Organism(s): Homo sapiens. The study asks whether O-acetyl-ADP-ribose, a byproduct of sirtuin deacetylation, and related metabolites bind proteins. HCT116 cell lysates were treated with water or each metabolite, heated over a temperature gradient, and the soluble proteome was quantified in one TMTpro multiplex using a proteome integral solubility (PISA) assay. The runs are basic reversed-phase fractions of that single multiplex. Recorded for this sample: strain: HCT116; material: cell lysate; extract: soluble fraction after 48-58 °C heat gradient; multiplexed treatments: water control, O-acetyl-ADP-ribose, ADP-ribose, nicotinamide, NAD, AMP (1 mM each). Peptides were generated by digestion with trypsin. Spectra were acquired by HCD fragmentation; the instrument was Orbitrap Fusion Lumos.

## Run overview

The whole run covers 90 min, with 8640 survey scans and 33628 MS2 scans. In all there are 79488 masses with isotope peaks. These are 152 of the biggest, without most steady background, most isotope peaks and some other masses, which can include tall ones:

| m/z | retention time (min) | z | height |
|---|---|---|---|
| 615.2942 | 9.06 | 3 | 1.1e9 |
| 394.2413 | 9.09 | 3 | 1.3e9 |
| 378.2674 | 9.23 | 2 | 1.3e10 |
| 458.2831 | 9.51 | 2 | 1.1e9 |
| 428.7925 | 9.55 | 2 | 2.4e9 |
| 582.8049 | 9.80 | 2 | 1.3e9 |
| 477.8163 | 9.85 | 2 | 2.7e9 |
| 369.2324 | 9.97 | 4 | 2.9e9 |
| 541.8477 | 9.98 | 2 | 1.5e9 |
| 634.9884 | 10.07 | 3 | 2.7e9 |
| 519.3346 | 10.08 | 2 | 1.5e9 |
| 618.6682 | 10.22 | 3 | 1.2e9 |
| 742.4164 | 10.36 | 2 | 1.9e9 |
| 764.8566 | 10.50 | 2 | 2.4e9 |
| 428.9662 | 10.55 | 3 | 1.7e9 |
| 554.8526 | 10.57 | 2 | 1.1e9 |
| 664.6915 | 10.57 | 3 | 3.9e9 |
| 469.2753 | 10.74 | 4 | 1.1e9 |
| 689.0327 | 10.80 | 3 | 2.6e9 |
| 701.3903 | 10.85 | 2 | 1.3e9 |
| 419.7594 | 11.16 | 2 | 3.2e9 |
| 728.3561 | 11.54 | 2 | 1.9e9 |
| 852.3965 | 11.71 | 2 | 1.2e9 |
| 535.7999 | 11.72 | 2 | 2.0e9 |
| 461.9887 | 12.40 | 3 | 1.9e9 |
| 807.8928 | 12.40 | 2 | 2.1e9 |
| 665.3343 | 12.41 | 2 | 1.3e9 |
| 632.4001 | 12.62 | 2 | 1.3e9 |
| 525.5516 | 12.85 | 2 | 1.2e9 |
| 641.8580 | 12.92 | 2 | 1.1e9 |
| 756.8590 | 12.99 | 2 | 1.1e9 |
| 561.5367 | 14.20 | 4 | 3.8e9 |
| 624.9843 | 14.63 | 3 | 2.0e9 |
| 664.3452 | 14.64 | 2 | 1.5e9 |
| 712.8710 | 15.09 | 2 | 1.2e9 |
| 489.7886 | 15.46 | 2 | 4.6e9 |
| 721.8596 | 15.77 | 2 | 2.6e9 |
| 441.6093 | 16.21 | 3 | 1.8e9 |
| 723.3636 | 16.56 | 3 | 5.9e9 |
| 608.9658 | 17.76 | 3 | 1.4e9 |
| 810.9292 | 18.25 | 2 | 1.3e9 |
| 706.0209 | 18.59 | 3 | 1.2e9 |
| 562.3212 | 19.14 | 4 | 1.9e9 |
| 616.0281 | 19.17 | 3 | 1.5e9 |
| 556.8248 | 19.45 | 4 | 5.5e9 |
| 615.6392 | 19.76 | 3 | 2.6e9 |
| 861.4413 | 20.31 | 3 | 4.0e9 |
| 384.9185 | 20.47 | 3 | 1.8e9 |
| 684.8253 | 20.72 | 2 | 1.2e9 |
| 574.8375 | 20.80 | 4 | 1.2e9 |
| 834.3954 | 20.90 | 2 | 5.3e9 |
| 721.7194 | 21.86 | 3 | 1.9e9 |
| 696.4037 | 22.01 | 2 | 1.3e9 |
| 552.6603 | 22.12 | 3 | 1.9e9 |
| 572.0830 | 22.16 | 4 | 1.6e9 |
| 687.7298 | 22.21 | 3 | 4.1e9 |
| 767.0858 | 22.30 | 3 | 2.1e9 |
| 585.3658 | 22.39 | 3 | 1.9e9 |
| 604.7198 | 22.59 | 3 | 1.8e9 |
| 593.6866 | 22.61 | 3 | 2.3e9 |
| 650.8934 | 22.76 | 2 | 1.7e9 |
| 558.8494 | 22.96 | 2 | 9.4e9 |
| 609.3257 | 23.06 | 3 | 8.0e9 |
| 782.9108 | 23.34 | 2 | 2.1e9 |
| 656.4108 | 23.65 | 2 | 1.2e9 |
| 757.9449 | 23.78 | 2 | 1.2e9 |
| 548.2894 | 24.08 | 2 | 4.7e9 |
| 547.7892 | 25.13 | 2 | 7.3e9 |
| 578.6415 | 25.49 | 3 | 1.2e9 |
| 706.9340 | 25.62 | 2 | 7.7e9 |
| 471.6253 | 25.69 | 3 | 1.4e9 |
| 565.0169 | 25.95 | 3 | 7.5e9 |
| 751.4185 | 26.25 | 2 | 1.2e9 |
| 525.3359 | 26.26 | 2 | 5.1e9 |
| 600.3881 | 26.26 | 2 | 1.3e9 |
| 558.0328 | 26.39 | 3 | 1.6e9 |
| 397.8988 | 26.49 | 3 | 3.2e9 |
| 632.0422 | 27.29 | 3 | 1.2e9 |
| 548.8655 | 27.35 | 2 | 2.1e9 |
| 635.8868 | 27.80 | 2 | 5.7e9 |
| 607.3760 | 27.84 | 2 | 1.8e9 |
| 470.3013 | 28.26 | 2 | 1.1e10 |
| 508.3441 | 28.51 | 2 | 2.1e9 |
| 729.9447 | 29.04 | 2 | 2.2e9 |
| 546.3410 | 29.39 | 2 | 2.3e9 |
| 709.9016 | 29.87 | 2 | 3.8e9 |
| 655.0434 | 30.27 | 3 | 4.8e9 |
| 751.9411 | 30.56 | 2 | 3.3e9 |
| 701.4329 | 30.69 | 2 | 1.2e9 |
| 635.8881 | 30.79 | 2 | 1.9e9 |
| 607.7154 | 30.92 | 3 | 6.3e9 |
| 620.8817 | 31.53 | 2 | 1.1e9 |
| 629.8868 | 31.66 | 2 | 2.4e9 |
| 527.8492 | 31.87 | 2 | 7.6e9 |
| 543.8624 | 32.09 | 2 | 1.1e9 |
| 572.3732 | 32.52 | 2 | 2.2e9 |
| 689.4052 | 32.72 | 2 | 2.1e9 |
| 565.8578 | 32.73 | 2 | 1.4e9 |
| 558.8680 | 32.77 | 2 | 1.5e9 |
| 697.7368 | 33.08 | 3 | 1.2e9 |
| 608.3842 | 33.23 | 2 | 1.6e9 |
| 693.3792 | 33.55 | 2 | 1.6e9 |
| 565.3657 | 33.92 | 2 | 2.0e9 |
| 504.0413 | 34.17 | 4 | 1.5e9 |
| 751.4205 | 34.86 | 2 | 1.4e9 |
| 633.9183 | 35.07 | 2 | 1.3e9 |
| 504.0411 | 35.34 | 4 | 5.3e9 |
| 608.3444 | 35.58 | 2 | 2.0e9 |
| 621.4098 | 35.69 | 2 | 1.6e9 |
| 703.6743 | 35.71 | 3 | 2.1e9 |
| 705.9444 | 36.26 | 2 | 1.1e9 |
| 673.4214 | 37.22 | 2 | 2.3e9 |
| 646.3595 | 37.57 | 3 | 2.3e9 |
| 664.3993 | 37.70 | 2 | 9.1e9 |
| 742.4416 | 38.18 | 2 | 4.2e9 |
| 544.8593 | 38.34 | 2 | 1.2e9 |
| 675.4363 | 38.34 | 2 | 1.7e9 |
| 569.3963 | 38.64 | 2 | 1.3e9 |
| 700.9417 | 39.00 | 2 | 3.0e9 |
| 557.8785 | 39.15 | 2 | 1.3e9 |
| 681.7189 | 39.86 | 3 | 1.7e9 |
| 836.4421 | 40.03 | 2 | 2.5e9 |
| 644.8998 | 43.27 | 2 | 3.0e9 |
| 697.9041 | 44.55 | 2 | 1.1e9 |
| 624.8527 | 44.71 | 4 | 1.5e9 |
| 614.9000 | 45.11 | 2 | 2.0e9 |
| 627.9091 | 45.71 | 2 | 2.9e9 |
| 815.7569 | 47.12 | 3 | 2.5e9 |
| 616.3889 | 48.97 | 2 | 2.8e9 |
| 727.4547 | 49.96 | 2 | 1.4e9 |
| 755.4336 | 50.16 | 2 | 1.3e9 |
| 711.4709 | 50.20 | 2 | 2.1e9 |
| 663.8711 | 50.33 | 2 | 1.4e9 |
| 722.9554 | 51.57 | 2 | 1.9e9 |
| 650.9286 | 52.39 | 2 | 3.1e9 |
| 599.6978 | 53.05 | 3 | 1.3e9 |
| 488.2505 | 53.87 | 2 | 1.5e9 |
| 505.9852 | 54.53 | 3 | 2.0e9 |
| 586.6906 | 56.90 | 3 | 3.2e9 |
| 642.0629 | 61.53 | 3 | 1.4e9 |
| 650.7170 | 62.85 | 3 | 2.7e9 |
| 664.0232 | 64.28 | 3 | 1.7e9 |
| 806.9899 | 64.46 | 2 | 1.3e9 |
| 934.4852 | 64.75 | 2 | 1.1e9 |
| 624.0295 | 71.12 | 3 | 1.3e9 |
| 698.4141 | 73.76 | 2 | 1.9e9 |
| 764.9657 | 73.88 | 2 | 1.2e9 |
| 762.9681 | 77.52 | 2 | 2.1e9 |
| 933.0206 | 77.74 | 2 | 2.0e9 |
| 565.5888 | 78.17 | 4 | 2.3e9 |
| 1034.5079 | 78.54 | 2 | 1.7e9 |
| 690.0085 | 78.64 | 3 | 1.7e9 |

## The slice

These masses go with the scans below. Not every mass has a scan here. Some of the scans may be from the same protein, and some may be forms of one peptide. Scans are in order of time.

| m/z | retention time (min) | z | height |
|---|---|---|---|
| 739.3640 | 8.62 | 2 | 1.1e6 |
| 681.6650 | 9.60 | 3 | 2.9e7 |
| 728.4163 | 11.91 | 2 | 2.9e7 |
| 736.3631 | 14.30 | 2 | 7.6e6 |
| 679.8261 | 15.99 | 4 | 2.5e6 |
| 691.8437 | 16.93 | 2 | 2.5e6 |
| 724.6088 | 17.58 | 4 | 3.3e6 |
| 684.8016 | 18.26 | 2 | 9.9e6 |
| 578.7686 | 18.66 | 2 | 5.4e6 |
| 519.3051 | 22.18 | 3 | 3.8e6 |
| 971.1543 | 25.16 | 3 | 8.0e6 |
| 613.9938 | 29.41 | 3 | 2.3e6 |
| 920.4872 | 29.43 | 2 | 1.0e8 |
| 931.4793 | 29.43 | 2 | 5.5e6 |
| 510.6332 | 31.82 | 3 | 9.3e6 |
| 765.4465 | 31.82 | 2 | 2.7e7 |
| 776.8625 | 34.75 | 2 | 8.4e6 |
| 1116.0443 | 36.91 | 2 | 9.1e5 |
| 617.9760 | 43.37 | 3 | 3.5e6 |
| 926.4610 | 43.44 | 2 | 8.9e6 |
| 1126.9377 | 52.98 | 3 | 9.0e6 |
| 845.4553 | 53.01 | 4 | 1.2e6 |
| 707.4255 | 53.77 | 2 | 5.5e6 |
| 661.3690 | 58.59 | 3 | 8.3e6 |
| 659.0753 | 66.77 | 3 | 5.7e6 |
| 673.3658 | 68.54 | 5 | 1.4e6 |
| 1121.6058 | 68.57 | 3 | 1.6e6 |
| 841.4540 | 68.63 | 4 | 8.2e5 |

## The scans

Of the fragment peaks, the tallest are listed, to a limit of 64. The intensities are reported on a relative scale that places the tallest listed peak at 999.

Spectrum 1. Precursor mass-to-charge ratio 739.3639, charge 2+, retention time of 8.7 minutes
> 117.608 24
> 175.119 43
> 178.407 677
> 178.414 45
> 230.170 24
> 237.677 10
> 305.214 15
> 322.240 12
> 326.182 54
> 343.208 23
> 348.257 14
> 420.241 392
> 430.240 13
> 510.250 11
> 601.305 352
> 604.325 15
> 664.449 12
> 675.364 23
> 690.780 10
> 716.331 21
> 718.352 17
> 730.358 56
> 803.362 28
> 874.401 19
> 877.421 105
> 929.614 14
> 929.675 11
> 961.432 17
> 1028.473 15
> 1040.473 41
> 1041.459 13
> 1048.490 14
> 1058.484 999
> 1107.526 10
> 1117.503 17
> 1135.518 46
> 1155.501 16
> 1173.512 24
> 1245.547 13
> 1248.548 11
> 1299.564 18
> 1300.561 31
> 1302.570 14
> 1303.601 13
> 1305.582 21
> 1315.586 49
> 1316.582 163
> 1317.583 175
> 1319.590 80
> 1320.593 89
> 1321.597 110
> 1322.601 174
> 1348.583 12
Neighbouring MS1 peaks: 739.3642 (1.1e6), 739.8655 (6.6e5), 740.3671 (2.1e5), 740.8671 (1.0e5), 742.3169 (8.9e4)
Peak labels: 1058.484 y12 | 420.241 b1 | 601.305 y7 | 877.421 b6 | 730.358 precursor-H2O++ | 326.182 y3-NH3 | 1135.518 b10 | 175.119 y1 | 1040.473 y12-H2O | 803.362 y9 | 675.364 b4 | 343.208 y3 | 716.331 y8 | 874.401 y10 | 961.432 y11 | 1117.503 b10-H2O | 305.214 tag ion | 604.325 b3 | 1048.490 b9 | 1041.459 y12-NH3 | 1303.601 b12 | 430.240 y4 | 1107.526 a10
Peptide call: (+304.21)-DPSASN(+0.98)GGGSPAR
Confidence: 99%
From: Vinexin (SORBS3, O60504)

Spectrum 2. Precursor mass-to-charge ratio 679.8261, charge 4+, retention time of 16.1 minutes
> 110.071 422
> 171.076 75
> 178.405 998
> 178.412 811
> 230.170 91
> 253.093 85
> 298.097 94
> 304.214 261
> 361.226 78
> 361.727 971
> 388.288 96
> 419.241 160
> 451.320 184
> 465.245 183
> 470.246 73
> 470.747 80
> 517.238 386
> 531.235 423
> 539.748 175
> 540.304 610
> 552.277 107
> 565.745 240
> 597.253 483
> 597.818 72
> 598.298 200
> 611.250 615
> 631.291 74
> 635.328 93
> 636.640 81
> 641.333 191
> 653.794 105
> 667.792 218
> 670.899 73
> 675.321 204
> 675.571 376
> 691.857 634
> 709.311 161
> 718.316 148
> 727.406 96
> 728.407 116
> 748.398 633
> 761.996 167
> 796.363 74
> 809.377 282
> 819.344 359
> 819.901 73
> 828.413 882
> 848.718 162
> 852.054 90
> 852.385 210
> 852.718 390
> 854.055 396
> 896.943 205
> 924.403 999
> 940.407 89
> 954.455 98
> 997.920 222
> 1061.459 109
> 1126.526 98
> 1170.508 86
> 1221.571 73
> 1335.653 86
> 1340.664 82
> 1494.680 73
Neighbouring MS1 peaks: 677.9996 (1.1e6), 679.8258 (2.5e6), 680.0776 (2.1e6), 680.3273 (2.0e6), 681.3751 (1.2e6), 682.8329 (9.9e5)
Peak labels: 924.403 b5 | 361.727 y3++ | 828.413 y11++ | 691.857 y9++ | 748.398 y10++ | 611.250 b7++ | 540.304 y6++ | 531.235 b6++ | 110.071 immonium H | 675.571 precursor-NH3++++ | 819.344 b11++ | 809.377 b4 | 304.214 y2++ | 997.920 b14++ | 667.792 b8++ | 896.943 y12++ | 675.321 precursor-H2O++++ | 598.298 y12+++ | 641.333 y8++ | 451.320 y1 | 465.245 b1 | 709.311 b9-H2O++ | 419.241 y4++ | 718.316 b9++ | 1061.459 b6 | 552.277 b2 | 954.455 y13++ | 1126.526 y16++ | 298.097 internal HC(+57.02) | 940.407 b13++ | 253.093 internal DH | 636.640 y13+++ | 819.901 y11-NH3++ | 597.818 y7++
Peptide call: (+304.21)-C(+57.02)SQEDHC(+57.02)LTSDLEDDRK(+304.21)
Confidence: 99%
From: LIM and cysteine-rich domains protein 1 (LMCD1, Q9NZU5)

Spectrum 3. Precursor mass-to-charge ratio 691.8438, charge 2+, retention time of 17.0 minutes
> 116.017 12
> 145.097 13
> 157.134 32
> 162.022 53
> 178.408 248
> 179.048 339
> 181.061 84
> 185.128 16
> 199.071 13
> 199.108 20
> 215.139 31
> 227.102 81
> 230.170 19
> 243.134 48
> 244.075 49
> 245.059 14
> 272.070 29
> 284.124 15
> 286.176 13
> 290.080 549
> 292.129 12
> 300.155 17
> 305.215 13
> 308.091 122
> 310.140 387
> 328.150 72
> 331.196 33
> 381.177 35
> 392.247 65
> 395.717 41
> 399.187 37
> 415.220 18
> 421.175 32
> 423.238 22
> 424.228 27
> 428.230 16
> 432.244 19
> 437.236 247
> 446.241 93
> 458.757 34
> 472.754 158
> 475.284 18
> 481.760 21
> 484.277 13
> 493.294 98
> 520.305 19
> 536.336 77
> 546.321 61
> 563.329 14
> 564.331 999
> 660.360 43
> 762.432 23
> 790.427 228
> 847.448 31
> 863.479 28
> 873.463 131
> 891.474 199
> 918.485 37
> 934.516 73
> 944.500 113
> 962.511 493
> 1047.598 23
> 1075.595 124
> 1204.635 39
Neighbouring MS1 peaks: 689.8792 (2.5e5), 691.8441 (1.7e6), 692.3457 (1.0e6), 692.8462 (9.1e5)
Peak labels: 564.331 b3 | 290.080 y2-H2O | 962.511 b7 | 310.140 internal PET-H2O | 179.048 y1 | 790.427 b5 | 891.474 b6 | 873.463 b6-H2O | 1075.595 b8 | 308.091 y2 | 944.500 b7-H2O | 493.294 b2 | 227.102 internal PE | 536.336 a3 | 934.516 a7 | 328.150 internal PET | 392.247 b1 | 546.321 b3-H2O | 243.134 internal IE | 1204.635 b9 | 399.187 internal TAPE | 421.175 y3 | 157.134 internal AI-CO | 215.139 internal IE-CO | 863.479 a6 | 762.432 a5 | 1047.598 a8 | 199.108 internal PE-CO | 475.284 b2-H2O | 415.220 internal ETAI | 185.128 internal AI | 286.176 internal TAI | 305.215 tag ion
Peptide call: (+304.21)-STAPETAIEC(+57.02)
Confidence: 99%
From: Chromodomain-helicase-DNA-binding protein 4 (CHD4, Q14839)

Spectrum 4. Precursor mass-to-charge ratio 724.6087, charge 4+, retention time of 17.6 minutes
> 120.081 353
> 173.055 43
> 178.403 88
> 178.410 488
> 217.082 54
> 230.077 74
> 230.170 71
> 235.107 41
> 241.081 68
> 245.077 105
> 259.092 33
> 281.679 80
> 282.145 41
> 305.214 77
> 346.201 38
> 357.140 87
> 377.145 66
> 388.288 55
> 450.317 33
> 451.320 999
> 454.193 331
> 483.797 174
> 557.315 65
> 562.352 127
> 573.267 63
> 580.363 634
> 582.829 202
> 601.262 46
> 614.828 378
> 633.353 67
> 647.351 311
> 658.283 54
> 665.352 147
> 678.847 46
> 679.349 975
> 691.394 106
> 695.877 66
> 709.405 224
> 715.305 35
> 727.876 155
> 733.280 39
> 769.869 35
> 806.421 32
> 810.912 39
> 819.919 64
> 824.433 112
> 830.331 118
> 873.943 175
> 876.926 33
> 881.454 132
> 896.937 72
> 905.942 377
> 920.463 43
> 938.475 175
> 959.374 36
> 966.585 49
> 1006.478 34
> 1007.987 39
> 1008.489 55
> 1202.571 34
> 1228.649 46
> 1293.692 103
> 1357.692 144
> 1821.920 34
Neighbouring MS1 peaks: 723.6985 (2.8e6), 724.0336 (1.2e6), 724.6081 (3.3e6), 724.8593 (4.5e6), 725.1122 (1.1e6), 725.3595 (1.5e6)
Peak labels: 451.320 y1 | 679.349 b6++ | 580.363 y2 | 614.828 b5++ | 905.942 b11++ | 120.081 immonium F | 454.193 internal PPSGD | 709.405 y3 | 938.475 y6 | 483.797 b3++ | 727.876 b7++ | 1357.692 b6 | 881.454 y5 | 562.352 y2-H2O | 824.433 y4 | 691.394 y3-H2O | 245.077 internal DE | 1293.692 b6-CH4SO | 357.140 internal PSGD | 281.679 y2-H2O++ | 305.214 tag ion | 230.077 internal ND | 896.937 b11-H2O++ | 241.081 internal EE-H2O | 377.145 internal GDFG | 557.315 b4++ | 819.919 b9++ | 1008.489 b13++ 13C | 217.082 internal DE-CO | 966.585 b3 | 1228.649 b5 | 601.262 internal PPSGDF | 173.055 internal GD | 920.463 y6-H2O | 282.145 internal PPS | 810.912 b9-H2O++ | 1007.987 b13++ | 346.201 y3-H2O++ | 769.869 y12++ | 259.092 internal EE | 806.421 y4-H2O
Peptide call: (+304.21)-K(+304.21)NDM(+15.99)DEPPSGDFGGDEEK(+304.21)
Confidence: 99%
From: Chromodomain-helicase-DNA-binding protein 4 (CHD4, Q14839)

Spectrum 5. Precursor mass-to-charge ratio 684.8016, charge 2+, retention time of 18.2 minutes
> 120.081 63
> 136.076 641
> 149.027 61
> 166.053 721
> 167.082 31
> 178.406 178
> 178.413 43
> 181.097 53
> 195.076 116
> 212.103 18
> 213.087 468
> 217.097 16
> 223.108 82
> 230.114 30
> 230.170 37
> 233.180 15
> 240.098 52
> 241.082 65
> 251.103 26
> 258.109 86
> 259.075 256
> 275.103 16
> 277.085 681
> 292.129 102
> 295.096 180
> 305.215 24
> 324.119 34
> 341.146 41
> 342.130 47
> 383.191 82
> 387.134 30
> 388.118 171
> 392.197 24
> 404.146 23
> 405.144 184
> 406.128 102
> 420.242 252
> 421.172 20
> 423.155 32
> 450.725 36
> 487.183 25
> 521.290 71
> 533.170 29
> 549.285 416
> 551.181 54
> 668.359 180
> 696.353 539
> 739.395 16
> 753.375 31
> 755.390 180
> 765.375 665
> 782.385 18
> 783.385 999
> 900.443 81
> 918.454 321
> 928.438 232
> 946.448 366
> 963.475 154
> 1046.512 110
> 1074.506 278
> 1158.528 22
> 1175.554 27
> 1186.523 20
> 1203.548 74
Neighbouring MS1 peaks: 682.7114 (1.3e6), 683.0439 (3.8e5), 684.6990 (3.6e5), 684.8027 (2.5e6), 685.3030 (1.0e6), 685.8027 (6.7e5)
Peak labels: 783.385 b4 | 166.053 y1 | 277.085 y2-H2O | 765.375 b4-H2O | 136.076 immonium Y | 696.353 b3 | 549.285 b2 | 946.448 b5 | 918.454 a5 | 1074.506 b6 | 420.242 b1 | 928.438 b5-H2O | 405.144 y3-H2O | 295.096 y2 | 755.390 a4 | 668.359 a3 | 1046.512 a6 | 406.128 y3-NH3 | 292.129 internal YQ | 258.109 internal QE | 223.108 internal SY-CO | 1203.548 b7 | 521.290 a2 | 120.081 immonium F | 240.098 internal QE-H2O | 423.155 y3 | 230.114 internal QE-CO | 1175.554 a7 | 251.103 internal SY | 305.215 tag ion | 421.172 internal YQE | 1186.523 b7-NH3
Peptide call: (+304.21)-DEFSYQEM(+15.99)
Confidence: 99%
From: Spermidine synthase (SRM, P19623)

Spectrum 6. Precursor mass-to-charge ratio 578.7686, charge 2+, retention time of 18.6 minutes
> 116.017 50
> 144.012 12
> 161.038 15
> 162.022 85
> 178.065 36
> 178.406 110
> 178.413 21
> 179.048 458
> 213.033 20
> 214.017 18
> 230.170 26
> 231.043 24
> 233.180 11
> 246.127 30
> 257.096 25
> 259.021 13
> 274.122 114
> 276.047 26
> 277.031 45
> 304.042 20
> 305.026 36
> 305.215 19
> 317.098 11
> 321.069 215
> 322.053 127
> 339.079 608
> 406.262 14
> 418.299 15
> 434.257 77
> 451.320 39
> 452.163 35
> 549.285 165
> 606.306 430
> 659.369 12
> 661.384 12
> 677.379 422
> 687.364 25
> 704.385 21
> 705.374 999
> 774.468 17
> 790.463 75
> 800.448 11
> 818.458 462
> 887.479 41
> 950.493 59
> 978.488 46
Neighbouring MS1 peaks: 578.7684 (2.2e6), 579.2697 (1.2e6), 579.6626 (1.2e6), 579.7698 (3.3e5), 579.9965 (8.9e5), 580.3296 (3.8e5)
Peak labels: 705.374 b4 | 339.079 y2 | 818.458 b5 | 179.048 y1 | 606.306 b3 | 677.379 a4 | 321.069 y2-H2O | 549.285 b2 | 274.122 internal LC(+57.02) | 434.257 b1 | 790.463 a5 | 950.493 a6 | 978.488 b6 | 452.163 y3 | 246.127 internal LC(+57.02)-CO | 687.364 b4-H2O | 305.215 tag ion | 161.038 y1-H2O | 406.262 a1 | 800.448 b5-H2O
Peptide call: (+304.21)-EDGVLC(+57.02)C(+57.02)
Confidence: 99%
From: Spermidine synthase (SRM, P19623)

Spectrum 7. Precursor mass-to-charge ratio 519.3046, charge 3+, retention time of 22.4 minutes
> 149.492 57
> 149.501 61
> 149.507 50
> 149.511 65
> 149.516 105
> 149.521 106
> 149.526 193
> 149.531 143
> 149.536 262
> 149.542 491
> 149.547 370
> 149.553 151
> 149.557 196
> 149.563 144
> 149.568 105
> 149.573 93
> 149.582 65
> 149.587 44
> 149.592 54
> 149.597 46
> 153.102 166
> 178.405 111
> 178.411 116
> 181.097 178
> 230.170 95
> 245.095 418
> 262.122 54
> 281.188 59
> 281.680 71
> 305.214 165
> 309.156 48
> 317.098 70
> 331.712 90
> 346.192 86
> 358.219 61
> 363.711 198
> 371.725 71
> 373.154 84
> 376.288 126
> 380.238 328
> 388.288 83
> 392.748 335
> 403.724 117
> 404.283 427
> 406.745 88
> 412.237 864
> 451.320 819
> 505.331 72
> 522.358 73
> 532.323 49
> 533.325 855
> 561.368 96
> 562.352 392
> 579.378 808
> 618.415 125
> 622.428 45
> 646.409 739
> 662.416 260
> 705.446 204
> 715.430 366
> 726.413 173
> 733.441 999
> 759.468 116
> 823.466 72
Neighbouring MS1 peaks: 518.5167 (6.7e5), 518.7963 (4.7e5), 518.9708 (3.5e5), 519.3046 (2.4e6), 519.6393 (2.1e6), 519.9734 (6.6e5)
Peak labels: 733.441 b4 | 412.237 y4++ | 533.325 b2 | 451.320 y1 | 579.378 y2 | 646.409 b3 | 404.283 b1 | 245.095 internal PM(+15.99) | 562.352 y2-NH3 | 715.430 b4-H2O | 380.238 y4-CH4SO++ | 662.416 y3-CH4SO | 705.446 a4 | 363.711 y3++ | 726.413 y3 | 305.214 tag ion | 376.288 a1 | 618.415 a3 | 403.724 y4-NH3++ | 759.468 y4-CH4SO | 561.368 y2-H2O | 331.712 y3-CH4SO++ | 373.154 internal PM(+15.99)Q | 505.331 a2 | 823.466 y4 | 281.680 y2-NH3++
Peptide call: (+304.21)-VELSPM(+15.99)QK(+304.21)
Confidence: 99%
From: Chromodomain-helicase-DNA-binding protein 4 (CHD4, Q14839) (or a close relative)

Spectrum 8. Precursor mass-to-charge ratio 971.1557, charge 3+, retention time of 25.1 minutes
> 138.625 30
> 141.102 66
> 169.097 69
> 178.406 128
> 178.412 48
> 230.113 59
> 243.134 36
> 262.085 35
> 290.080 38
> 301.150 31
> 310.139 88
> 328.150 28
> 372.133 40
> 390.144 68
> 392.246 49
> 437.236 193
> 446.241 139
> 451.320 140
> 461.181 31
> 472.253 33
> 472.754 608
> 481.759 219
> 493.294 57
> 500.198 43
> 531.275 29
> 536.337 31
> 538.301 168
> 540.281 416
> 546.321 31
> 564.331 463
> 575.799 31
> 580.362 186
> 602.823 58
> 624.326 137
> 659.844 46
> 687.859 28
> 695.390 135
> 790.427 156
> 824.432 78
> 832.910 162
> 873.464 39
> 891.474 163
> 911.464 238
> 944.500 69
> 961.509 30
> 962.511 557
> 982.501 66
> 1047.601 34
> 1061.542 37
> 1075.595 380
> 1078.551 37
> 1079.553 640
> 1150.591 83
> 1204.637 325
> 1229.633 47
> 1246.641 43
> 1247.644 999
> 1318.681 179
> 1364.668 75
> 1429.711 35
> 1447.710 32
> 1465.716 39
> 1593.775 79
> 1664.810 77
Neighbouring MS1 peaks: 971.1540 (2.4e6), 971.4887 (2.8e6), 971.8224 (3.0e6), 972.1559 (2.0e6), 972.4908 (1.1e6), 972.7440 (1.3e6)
Compared with scan 3, this peptide measures about 1528.77 Da heavier. Recurring here: that scan's b1, b2, b3, b5, b6, b7, b8 and b9.
Peak labels: 1247.644 y9 | 1079.553 y7 | 962.511 b7 | 564.331 b3 | 540.281 y7++ | 1075.595 b8 | 1204.637 b9 | 911.464 y5 | 580.362 y2 | 1318.681 y10 | 891.474 b6 | 790.427 b5 | 451.320 y1 | 624.326 y9++ | 695.390 y3 | 310.139 internal PET-H2O | 1150.591 y8 | 1593.775 b12 | 824.432 y4 | 1664.810 b13 | 1364.668 b10 | 169.097 internal AP | 944.500 b7-H2O | 390.144 internal C(+57.02)TQ | 982.501 y6 | 141.102 internal AP-CO | 230.113 internal TQ | 493.294 b2 | 392.246 b1 | 1229.633 y9-H2O | 659.844 y10++ | 500.198 internal PASED | 372.133 internal C(+57.02)TQ-H2O | 873.464 b6-H2O | 1465.716 b11 | 290.080 internal EC(+57.02) | 1061.542 y7-H2O | 243.134 internal IE | 1429.711 y11-NH3 | 262.085 internal C(+57.02)T | 1047.601 a8 | 1447.710 b11-H2O | 301.150 internal TQA | 546.321 b3-H2O | 536.337 a3 | 461.181 internal C(+57.02)TQA | 575.799 y8++ | 531.275 y7-H2O++ | 328.150 internal PET
Peptide call: (+304.21)-STAPETAIEC(+57.02)TQAPAPASEDEK(+304.21)
Confidence: 99%
From: Chromodomain-helicase-DNA-binding protein 4 (CHD4, Q14839)

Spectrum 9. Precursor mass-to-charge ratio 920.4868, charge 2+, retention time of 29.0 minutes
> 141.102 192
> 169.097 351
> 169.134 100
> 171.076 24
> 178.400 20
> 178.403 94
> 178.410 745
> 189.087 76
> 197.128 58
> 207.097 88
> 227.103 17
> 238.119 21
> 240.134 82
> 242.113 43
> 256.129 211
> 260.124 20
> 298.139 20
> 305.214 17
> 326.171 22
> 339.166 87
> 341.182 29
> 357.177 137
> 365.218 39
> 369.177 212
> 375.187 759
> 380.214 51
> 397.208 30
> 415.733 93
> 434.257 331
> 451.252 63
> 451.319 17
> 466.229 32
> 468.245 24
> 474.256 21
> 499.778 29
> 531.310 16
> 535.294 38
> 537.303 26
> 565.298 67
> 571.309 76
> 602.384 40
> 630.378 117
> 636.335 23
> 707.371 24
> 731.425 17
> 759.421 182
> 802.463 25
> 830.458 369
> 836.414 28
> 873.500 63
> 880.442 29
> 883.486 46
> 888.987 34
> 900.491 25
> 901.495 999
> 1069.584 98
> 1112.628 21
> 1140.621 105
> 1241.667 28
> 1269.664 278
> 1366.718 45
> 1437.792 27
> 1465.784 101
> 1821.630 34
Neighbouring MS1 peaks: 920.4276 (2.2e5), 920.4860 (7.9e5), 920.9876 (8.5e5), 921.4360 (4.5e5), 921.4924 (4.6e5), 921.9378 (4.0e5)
Peak labels: 901.495 b6 | 375.187 y4 | 830.458 b5 | 169.097 internal AP | 434.257 b1 | 1269.664 b10 | 369.177 internal EAAP | 256.129 internal PAS | 141.102 internal AP-CO | 759.421 b4 | 357.177 y4-H2O | 630.378 b3 | 1140.621 b9 | 1465.784 b12 | 169.134 internal PV-CO | 1069.584 b8 | 207.097 y2 | 240.134 internal AAP | 571.309 y6 | 189.087 y2-H2O | 565.298 internal PVEAAP | 873.500 a6 | 197.128 internal PV | 883.486 b6-H2O | 1366.718 b11 | 602.384 a3 | 365.218 internal PVPA | 466.229 internal PAAEP | 397.208 internal PVEA | 1241.667 a10 | 1437.792 a12 | 802.463 a5 | 468.245 internal PVEAA | 326.171 internal PVE | 238.119 internal PAS-H2O | 474.256 y5 | 1112.628 a9 | 260.124 y3-H2O | 298.139 internal AEP | 305.214 tag ion | 227.103 internal EP | 731.425 a4 | 531.310 b2
Peptide call: (+304.21)-EPVEAAPAAEPVPAST
Confidence: 99%
From: ATP-dependent Clp protease proteolytic subunit, mitochondrial (CLPP, Q16740)

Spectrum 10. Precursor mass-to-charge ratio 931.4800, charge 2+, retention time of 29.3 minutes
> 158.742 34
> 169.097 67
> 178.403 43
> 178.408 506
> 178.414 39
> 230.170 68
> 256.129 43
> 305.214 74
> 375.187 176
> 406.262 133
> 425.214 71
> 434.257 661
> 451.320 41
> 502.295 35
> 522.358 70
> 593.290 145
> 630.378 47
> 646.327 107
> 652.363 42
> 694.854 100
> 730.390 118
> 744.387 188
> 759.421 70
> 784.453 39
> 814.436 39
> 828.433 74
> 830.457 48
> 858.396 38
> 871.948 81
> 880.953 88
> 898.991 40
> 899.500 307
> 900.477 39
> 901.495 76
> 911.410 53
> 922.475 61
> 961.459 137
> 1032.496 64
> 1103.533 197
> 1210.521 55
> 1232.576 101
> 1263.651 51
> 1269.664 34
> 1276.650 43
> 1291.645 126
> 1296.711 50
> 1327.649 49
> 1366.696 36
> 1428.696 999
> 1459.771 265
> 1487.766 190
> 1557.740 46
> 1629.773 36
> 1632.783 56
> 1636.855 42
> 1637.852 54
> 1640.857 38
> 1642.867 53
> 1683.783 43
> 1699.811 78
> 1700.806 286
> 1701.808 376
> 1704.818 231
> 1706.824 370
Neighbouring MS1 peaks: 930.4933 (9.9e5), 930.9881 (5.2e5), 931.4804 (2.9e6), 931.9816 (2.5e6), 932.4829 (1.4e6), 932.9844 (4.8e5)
Peak labels: no assignments
Peptide call: no peptide assigned

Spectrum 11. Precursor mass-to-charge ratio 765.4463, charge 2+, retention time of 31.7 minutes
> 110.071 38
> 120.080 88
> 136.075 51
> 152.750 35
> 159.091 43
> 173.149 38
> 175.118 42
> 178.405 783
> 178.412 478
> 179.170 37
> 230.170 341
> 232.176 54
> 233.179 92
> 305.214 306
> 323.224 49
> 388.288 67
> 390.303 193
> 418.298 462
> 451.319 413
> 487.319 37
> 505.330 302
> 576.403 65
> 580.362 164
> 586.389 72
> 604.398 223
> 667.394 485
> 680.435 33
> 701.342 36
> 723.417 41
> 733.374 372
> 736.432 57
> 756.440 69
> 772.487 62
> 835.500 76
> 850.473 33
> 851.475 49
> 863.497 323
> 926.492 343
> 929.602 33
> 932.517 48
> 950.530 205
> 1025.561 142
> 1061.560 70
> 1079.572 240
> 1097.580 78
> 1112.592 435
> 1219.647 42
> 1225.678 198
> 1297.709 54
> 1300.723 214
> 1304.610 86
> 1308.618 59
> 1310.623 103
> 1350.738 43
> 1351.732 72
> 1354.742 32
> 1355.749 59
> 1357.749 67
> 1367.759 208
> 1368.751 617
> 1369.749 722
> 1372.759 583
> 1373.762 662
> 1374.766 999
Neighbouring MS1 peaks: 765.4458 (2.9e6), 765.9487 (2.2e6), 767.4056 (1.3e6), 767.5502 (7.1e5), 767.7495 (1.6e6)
Peak labels: 667.394 y3 | 418.298 b1 | 1112.592 y7 | 451.319 y1 | 926.492 y5 | 863.497 b5 | 305.214 tag ion | 505.330 b2 | 1079.572 b7 | 604.398 b3 | 950.530 b6 | 390.303 a1 | 580.362 y2 | 1025.561 y6 | 835.500 a5 | 586.389 b3-H2O | 1061.560 b7-H2O | 756.440 precursor-H2O++ | 576.403 a3 | 932.517 b6-H2O | 487.319 b2-H2O
Peptide call: (+304.21)-LSVC(+57.02)VSEK(+304.21)
Confidence: 99%
From: DIS3-like exonuclease 2 (DIS3L2, Q8IYB7)

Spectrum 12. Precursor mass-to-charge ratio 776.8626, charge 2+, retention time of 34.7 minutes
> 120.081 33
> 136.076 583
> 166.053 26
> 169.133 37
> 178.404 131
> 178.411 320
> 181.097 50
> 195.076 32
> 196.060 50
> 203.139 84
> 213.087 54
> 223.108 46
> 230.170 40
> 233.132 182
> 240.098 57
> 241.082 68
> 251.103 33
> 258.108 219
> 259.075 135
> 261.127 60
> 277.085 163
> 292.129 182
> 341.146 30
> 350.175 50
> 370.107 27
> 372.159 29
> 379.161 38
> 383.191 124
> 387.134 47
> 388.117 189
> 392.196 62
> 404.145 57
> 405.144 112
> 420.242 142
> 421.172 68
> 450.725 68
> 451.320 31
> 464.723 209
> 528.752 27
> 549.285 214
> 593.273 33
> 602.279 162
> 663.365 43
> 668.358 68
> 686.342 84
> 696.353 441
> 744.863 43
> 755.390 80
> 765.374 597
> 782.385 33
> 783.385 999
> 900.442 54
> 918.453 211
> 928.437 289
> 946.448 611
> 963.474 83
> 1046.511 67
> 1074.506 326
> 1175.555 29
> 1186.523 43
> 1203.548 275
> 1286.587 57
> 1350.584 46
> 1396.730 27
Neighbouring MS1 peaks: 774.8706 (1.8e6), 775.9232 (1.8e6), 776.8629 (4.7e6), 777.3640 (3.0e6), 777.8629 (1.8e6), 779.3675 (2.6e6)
Relative to scan 5, this peptide measures about 184.12 Da heavier. Shared peaks include scan 5's b1, b2, b3, b4, b5, b6 and b7. Shifted by that mass: scan 5's y1 to 350.175 (y3 here).
Peak labels: 783.385 b4 | 946.448 b5 | 765.374 b4-H2O | 136.076 immonium Y | 696.353 b3 | 1074.506 b6 | 928.437 b5-H2O | 1203.548 b7 | 258.108 internal QE | 549.285 b2 | 918.453 a5 | 292.129 internal YQ | 233.132 internal M(+15.99)I-CO | 277.085 internal EM(+15.99) | 420.242 b1 | 259.075 internal EM(+15.99)-H2O | 405.144 internal QEM(+15.99) | 203.139 y2 | 755.390 a4 | 421.172 internal YQE | 668.358 a3 | 1046.511 a6 | 261.127 internal M(+15.99)I | 240.098 internal QE-H2O | 1286.587 b8-CH4SO | 350.175 y3 | 387.134 internal QEM(+15.99)-H2O | 1350.584 b8 | 223.108 internal SY-CO | 744.863 precursor-CH4SO++ | 1186.523 b7-NH3 | 379.161 internal SYQ | 120.081 immonium F | 251.103 internal SY | 1175.555 a7
Peptide call: (+304.21)-DEFSYQEM(+15.99)IA
Confidence: 99%
From: Spermidine synthase (SRM, P19623)

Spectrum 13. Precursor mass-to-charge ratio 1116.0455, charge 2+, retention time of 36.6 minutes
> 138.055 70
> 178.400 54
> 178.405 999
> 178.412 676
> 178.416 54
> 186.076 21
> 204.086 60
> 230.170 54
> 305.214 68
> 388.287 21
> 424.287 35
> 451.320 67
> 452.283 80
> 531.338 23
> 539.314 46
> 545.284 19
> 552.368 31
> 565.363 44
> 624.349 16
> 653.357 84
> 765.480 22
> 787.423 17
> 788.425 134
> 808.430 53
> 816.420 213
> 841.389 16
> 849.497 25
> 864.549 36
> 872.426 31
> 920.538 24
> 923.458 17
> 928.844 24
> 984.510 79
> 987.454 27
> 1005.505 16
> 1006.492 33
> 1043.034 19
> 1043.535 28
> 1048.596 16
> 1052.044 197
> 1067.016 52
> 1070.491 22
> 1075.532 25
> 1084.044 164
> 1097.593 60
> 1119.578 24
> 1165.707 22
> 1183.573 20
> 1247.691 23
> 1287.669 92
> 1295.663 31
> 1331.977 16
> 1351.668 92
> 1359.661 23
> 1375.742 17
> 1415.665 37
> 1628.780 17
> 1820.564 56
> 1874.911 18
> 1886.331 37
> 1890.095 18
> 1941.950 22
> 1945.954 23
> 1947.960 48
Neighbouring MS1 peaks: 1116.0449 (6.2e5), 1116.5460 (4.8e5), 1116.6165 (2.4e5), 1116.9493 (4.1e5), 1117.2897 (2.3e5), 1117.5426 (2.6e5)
Peak labels: 816.420 b5 | 1084.044 precursor-CH4SO++ | 788.425 a5 | 1351.668 y9-CH4SO | 653.357 b4 | 452.283 b1 | 984.510 b7 | 305.214 tag ion | 451.320 y1 | 1097.593 b8 | 808.430 y4-CH4SO | 539.314 b2 | 565.363 y2 | 1415.665 y9 | 424.287 a1 | 1295.663 b10-CH4SO | 872.426 y4 | 987.454 y5 | 1359.661 b10 | 1070.491 y6-CH4SO | 1183.573 y7-CH4SO | 923.458 y5-CH4SO | 1628.780 y12-CH4SO
Peptide call: (+304.21)-FSGGYPALM(+15.99)DC(+57.02)M(+15.99)NK(+304.21)
Confidence: 99%
From: Protein NipSnap homolog 1 (NIPSNAP1, Q9BPW8)

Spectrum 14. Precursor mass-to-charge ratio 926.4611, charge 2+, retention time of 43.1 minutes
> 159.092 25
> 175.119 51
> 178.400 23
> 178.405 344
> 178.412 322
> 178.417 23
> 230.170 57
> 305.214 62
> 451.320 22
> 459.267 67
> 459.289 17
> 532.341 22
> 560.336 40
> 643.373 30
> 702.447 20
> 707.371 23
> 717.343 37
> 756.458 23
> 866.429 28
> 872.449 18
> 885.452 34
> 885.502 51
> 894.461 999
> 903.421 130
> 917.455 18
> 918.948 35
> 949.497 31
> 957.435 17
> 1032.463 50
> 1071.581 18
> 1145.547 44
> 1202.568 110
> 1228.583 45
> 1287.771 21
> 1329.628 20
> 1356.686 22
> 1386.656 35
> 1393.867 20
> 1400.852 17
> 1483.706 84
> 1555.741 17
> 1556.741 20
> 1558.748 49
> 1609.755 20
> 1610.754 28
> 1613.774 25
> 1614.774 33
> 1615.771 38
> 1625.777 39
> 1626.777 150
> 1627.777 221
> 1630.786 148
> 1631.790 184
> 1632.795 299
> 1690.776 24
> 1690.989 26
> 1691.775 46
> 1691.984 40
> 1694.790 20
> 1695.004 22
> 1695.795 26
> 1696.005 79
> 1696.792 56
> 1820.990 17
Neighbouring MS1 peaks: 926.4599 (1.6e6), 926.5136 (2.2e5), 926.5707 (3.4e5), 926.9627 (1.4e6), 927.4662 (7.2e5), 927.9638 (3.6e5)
Peak labels: 894.461 precursor-CH4SO++ | 903.421 y7 | 305.214 tag ion | 885.502 b6-CH4SO | 175.119 y1 | 1032.463 y8 | 1228.583 y10-CH4SO | 1145.547 y9 | 560.336 b3 | 717.343 y6 | 1386.656 y12-CH4SO | 949.497 b6 | 643.373 b4-CH4SO | 159.092 immonium W | 756.458 b5-CH4SO | 707.371 b4 | 1356.686 b10-CH4SO | 532.341 a3 | 1329.628 y11-CH4SO | 917.455 precursor-H2O++ | 1071.581 b7-CH4SO | 459.289 b2
Peptide call: (+304.21)-PGTM(+15.99)IEWGNNWAR
Confidence: 90%
From: Protein NipSnap homolog 1 (NIPSNAP1, Q9BPW8)

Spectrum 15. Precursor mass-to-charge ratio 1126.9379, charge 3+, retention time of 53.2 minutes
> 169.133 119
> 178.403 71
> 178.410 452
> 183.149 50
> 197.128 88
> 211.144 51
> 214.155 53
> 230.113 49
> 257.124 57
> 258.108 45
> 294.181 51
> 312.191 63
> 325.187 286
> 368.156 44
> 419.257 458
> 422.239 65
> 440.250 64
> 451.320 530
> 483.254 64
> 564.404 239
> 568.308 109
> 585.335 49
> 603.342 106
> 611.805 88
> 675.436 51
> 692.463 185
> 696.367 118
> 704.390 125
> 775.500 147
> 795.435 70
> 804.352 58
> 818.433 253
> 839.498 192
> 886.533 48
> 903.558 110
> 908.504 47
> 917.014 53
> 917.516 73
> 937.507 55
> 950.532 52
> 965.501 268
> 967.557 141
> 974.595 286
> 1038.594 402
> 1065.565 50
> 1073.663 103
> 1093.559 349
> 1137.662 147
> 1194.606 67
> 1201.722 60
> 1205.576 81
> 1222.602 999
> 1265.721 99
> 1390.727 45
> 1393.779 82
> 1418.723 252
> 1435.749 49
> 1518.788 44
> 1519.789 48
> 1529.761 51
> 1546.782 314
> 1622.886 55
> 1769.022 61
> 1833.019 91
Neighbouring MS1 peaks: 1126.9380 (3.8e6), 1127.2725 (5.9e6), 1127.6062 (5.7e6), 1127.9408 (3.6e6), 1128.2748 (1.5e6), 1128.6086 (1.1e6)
Peak labels: 1222.602 b8 | 451.320 y1 | 419.257 b1 | 1038.594 y6 | 1093.559 b7 | 1546.782 b11 | 974.595 y6-CH4SO | 325.187 internal PVQ | 965.501 b6 | 818.433 b5 | 1418.723 b10 | 564.404 y2 | 839.498 y4 | 692.463 y3 | 775.500 y4-CH4SO | 1137.662 y7 | 967.557 y5 | 704.390 b4 | 169.133 internal PV-CO | 696.367 internal PLTQQQ | 903.558 y5-CH4SO | 568.308 internal PLTQQ | 603.342 b3 | 1073.663 y7-CH4SO | 1265.721 y8 | 1833.019 y13 | 197.128 internal PV | 1393.779 y9 | 1205.576 b8-NH3 | 917.516 y13++ 13C | 1194.606 a8 | 422.239 internal PVQP | 440.250 internal QPLT | 312.191 internal PLT | 1769.022 y13-CH4SO | 1201.722 y8-CH4SO | 257.124 internal QQ | 1622.886 y11 | 937.507 a6 | 917.014 y13++ | 950.532 y5-NH3 | 675.436 y3-NH3 | 294.181 internal PLT-H2O | 211.144 internal PL | 1529.761 b11-NH3 | 183.149 internal PL-CO | 1065.565 a7 | 585.335 b3-H2O | 230.113 internal TQ | 1519.789 a11 13C | 908.504 y13-NH3++ | 258.108 internal QE | 1390.727 a10 | 1518.788 a11
Peptide call: (+304.21)-NPSTNFQEPVQPLTQQQVAQM(+15.99)QLK(+304.21)
Confidence: 99%
From: Spermidine synthase (SRM, P19623)

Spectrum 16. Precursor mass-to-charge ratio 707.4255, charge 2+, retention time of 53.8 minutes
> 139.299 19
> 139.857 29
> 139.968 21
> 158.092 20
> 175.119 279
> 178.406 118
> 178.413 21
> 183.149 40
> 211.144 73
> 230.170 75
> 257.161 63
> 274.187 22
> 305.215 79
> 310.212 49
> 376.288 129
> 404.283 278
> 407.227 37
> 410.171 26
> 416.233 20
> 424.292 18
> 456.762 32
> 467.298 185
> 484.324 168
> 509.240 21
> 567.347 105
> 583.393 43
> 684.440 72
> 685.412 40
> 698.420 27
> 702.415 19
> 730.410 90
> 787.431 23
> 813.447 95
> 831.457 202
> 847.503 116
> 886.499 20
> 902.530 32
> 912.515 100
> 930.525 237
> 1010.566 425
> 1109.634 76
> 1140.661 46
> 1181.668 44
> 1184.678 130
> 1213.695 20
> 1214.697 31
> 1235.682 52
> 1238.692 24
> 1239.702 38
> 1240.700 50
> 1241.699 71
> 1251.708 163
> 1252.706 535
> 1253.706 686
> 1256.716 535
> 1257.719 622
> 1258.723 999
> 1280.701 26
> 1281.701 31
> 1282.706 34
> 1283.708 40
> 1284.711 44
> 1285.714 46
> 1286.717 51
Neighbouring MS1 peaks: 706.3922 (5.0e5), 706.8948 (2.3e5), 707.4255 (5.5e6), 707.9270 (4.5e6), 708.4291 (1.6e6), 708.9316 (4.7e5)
Peak labels: 1010.566 y8 | 175.119 y1 | 404.283 b1 | 930.525 b5 | 831.457 b4 | 467.298 y4-NH3 | 484.324 y4 | 376.288 a1 | 847.503 y7 | 567.347 b2 | 912.515 b5-H2O | 813.447 b4-H2O | 730.410 b3 | 305.215 tag ion | 684.440 y6 | 257.161 y2-NH3 | 310.212 internal VPL | 1140.661 b7 | 583.393 y5 | 902.530 a5 | 698.420 precursor-H2O++ | 274.187 y2 | 158.092 y1-NH3 | 702.415 a3
Peptide call: (+304.21)-VYYTVPLVR
Confidence: 99%
From: Protein NipSnap homolog 1 (NIPSNAP1, Q9BPW8)

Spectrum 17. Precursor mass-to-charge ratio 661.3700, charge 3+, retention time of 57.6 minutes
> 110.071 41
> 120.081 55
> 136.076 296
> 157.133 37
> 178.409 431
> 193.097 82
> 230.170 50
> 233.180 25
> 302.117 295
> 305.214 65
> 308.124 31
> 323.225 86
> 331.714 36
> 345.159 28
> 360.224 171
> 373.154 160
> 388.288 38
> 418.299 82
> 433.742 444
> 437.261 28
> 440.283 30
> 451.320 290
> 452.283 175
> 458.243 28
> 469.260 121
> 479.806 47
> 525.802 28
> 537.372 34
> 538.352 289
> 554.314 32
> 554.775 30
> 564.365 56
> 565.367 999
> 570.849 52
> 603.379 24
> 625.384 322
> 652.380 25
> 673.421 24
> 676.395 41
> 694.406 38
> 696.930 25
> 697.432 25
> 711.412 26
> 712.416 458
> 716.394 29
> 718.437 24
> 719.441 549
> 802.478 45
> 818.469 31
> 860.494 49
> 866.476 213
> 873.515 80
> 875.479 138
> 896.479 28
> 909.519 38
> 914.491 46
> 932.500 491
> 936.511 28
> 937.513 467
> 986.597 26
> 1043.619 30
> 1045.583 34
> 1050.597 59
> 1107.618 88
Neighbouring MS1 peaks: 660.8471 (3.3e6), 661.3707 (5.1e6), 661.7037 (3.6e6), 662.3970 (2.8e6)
Peak labels: 565.367 b2 | 719.441 b4 | 932.500 y6 | 937.513 b6 | 712.416 y4 | 625.384 y3 | 136.076 immonium Y | 302.117 internal PGM(+15.99) | 451.320 y1 | 538.352 y2 | 866.476 b5 | 452.283 b1 | 373.154 internal PGM(+15.99)A | 875.479 y5 | 1107.618 b8 | 873.515 b6-CH4SO | 305.214 tag ion | 1050.597 b7 | 120.081 immonium F | 914.491 y6-H2O | 802.478 b5-CH4SO | 909.519 a6 | 694.406 y4-H2O | 537.372 a2 | 1045.583 y7 | 308.124 internal GYS | 1043.619 b8-CH4SO | 458.243 y6-NH3++ | 986.597 b7-CH4SO
Peptide call: (+304.21)-FLPGM(+15.99)AIGYSSSK(+304.21)
Confidence: 99%
From: Spermidine synthase (SRM, P19623)

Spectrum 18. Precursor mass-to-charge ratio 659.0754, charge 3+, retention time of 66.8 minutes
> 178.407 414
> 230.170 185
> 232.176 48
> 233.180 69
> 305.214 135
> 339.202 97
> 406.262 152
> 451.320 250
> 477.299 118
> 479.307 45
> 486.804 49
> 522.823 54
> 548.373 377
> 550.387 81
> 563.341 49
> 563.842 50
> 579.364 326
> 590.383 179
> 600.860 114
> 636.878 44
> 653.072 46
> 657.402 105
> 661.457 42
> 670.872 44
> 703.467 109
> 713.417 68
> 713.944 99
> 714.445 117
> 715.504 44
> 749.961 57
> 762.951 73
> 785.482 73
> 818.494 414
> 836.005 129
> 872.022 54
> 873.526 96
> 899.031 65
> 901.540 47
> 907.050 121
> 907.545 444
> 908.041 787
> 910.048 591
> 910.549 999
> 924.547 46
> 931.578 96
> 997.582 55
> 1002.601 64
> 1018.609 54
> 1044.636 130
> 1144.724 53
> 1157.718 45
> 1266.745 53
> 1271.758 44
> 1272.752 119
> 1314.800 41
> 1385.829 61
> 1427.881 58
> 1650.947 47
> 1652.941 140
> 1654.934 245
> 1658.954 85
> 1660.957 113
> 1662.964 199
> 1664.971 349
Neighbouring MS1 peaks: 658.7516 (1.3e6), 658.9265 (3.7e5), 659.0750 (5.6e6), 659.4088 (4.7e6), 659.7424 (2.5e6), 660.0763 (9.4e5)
Peak labels: 818.494 y5 | 579.364 b5++ | 451.320 y1 | 590.383 y3-NH3 | 305.214 tag ion | 1044.636 b4 | 931.578 y6 | 550.387 y2 | 762.951 b9++ | 713.417 b8++ | 522.823 b4++ | 653.072 precursor-H2O+++ | 1157.718 b5 | 1271.758 b6
Peptide call: (+304.21)-VAK(+304.21)DLNPGVK(+304.21) + a sodium ion in place of a proton (+21.982 Da) (site open)
Confidence: 90%
From: LIM and cysteine-rich domains protein 1 (LMCD1, Q9NZU5)

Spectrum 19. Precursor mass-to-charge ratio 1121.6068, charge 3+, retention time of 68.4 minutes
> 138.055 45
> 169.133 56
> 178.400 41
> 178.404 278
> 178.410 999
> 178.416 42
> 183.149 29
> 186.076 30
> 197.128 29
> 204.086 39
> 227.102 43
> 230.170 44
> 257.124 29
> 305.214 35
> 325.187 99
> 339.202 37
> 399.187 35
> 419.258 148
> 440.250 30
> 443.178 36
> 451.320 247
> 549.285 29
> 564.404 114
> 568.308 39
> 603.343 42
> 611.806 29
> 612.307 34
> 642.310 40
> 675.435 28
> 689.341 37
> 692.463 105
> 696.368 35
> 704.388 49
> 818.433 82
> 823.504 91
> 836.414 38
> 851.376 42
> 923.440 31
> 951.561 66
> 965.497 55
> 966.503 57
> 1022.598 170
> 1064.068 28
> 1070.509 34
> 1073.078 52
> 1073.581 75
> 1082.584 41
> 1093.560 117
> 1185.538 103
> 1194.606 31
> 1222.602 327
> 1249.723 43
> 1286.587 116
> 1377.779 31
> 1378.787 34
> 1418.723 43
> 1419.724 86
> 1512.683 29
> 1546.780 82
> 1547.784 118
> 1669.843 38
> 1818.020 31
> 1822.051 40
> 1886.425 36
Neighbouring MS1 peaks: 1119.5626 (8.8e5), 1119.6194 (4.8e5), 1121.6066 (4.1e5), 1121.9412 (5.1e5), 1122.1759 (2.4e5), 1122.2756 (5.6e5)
Against scan 15, the neutral mass is about 15.99 Da lighter. Recurring here: scan 15's b6, b7, b8, b10, b11, y1, y2 and y3. Moved by the same mass: scan 15's y4 to 823.504, y5 to 951.561, y6 to 1022.598, y8 to 1249.723, y9 to 1377.779.
Peak labels: 1222.602 b8 | 451.320 y1 | 1022.598 y6 | 419.258 b1 | 1547.784 b11 13C | 1093.560 b7 | 564.404 y2 | 692.463 y3 | 325.187 internal PVQ | 823.504 y4 | 1546.780 b11 | 818.433 b5 | 951.561 y5 | 966.503 b6 13C | 965.497 b6 | 704.388 b4 | 1249.723 y8 | 1418.723 b10 | 603.343 b3 | 568.308 internal PLTQQ | 339.202 internal QPL | 305.214 tag ion | 696.368 internal PLTQQQ | 1378.787 y9 13C | 1194.606 a8 | 1377.779 y9 | 440.250 internal QPLT | 675.435 y3-NH3
Peptide call: (+304.21)-NPSTNFQEPVQPLTQQQVAQMQLK(+304.21)
Confidence: 99%
From: Spermidine synthase (SRM, P19623)

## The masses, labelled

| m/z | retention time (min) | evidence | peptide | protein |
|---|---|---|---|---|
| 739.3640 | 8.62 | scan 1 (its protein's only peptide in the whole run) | (+304.21)-DPSASN(+0.98)GGGSPAR | SORBS3 (rests on one peptide) |
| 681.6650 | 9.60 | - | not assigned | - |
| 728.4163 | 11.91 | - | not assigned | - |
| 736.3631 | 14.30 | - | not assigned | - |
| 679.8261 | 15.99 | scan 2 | (+304.21)-C(+57.02)SQEDHC(+57.02)LTSDLEDDRK(+304.21) | LMCD1 |
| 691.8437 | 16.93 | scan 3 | (+304.21)-STAPETAIEC(+57.02) | CHD4 |
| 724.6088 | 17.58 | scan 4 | (+304.21)-K(+304.21)NDM(+15.99)DEPPSGDFGGDEEK(+304.21) | CHD4 |
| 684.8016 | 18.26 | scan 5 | (+304.21)-DEFSYQEM(+15.99) | SRM |
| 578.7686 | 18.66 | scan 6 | (+304.21)-EDGVLC(+57.02)C(+57.02) | SRM |
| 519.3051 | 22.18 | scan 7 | (+304.21)-VELSPM(+15.99)QK(+304.21) | CHD4 (or a close relative) |
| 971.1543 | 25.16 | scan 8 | (+304.21)-STAPETAIEC(+57.02)TQAPAPASEDEK(+304.21) | CHD4 |
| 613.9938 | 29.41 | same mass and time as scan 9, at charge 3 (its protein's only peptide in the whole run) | (+304.21)-EPVEAAPAAEPVPAST | CLPP (rests on one peptide) |
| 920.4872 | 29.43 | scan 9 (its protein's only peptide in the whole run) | (+304.21)-EPVEAAPAAEPVPAST | CLPP (rests on one peptide) |
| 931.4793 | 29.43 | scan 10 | not assigned | - |
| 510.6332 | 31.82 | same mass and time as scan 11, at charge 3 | (+304.21)-LSVC(+57.02)VSEK(+304.21) | DIS3L2 |
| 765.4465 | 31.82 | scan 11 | (+304.21)-LSVC(+57.02)VSEK(+304.21) | DIS3L2 |
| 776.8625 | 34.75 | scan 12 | (+304.21)-DEFSYQEM(+15.99)IA | SRM |
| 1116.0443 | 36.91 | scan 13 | (+304.21)-FSGGYPALM(+15.99)DC(+57.02)M(+15.99)NK(+304.21) | NIPSNAP1 |
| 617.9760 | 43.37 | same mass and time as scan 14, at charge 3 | (+304.21)-PGTM(+15.99)IEWGNNWAR | NIPSNAP1 |
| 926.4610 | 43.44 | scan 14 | (+304.21)-PGTM(+15.99)IEWGNNWAR | NIPSNAP1 |
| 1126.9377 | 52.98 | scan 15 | (+304.21)-NPSTNFQEPVQPLTQQQVAQM(+15.99)QLK(+304.21) | SRM |
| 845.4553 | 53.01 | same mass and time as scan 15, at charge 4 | (+304.21)-NPSTNFQEPVQPLTQQQVAQM(+15.99)QLK(+304.21) | SRM |
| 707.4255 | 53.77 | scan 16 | (+304.21)-VYYTVPLVR | NIPSNAP1 |
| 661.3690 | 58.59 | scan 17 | (+304.21)-FLPGM(+15.99)AIGYSSSK(+304.21) | SRM |
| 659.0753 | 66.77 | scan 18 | (+304.21)-VAK(+304.21)DLNPGVK(+304.21) + a sodium ion in place of a proton (+21.982 Da) (site open) | LMCD1 |
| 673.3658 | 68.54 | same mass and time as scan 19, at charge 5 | (+304.21)-NPSTNFQEPVQPLTQQQVAQMQLK(+304.21) | SRM |
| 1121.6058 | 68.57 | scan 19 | (+304.21)-NPSTNFQEPVQPLTQQQVAQMQLK(+304.21) | SRM |
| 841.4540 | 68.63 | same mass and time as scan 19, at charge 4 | (+304.21)-NPSTNFQEPVQPLTQQQVAQMQLK(+304.21) | SRM |

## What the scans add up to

- Scans 2 and 18: 2 peptides of LIM and cysteine-rich domains protein 1 (LMCD1, Q9NZU5). These scans cover residues 4-13 and 52-68 of its 365 residues.
- Scans 3, 4, 7 and 8: 4 peptides of Chromodomain-helicase-DNA-binding protein 4 (CHD4, Q14839). These scans cover residues 577-594, 976-983 and 1585-1606 of its 1912 residues. 1 of the peptides could also come from a close relative.
- Scans 5, 6, 12, 15, 17 and 19: 5 peptides of Spermidine synthase (SRM, P19623). These scans cover residues 75-84, 136-148, 199-205 and 254-277 of its 302 residues.
- Scans 13, 14 and 16: 3 peptides of Protein NipSnap homolog 1 (NIPSNAP1, Q9BPW8). These scans cover residues 128-141, 194-206 and 260-268 of its 284 residues.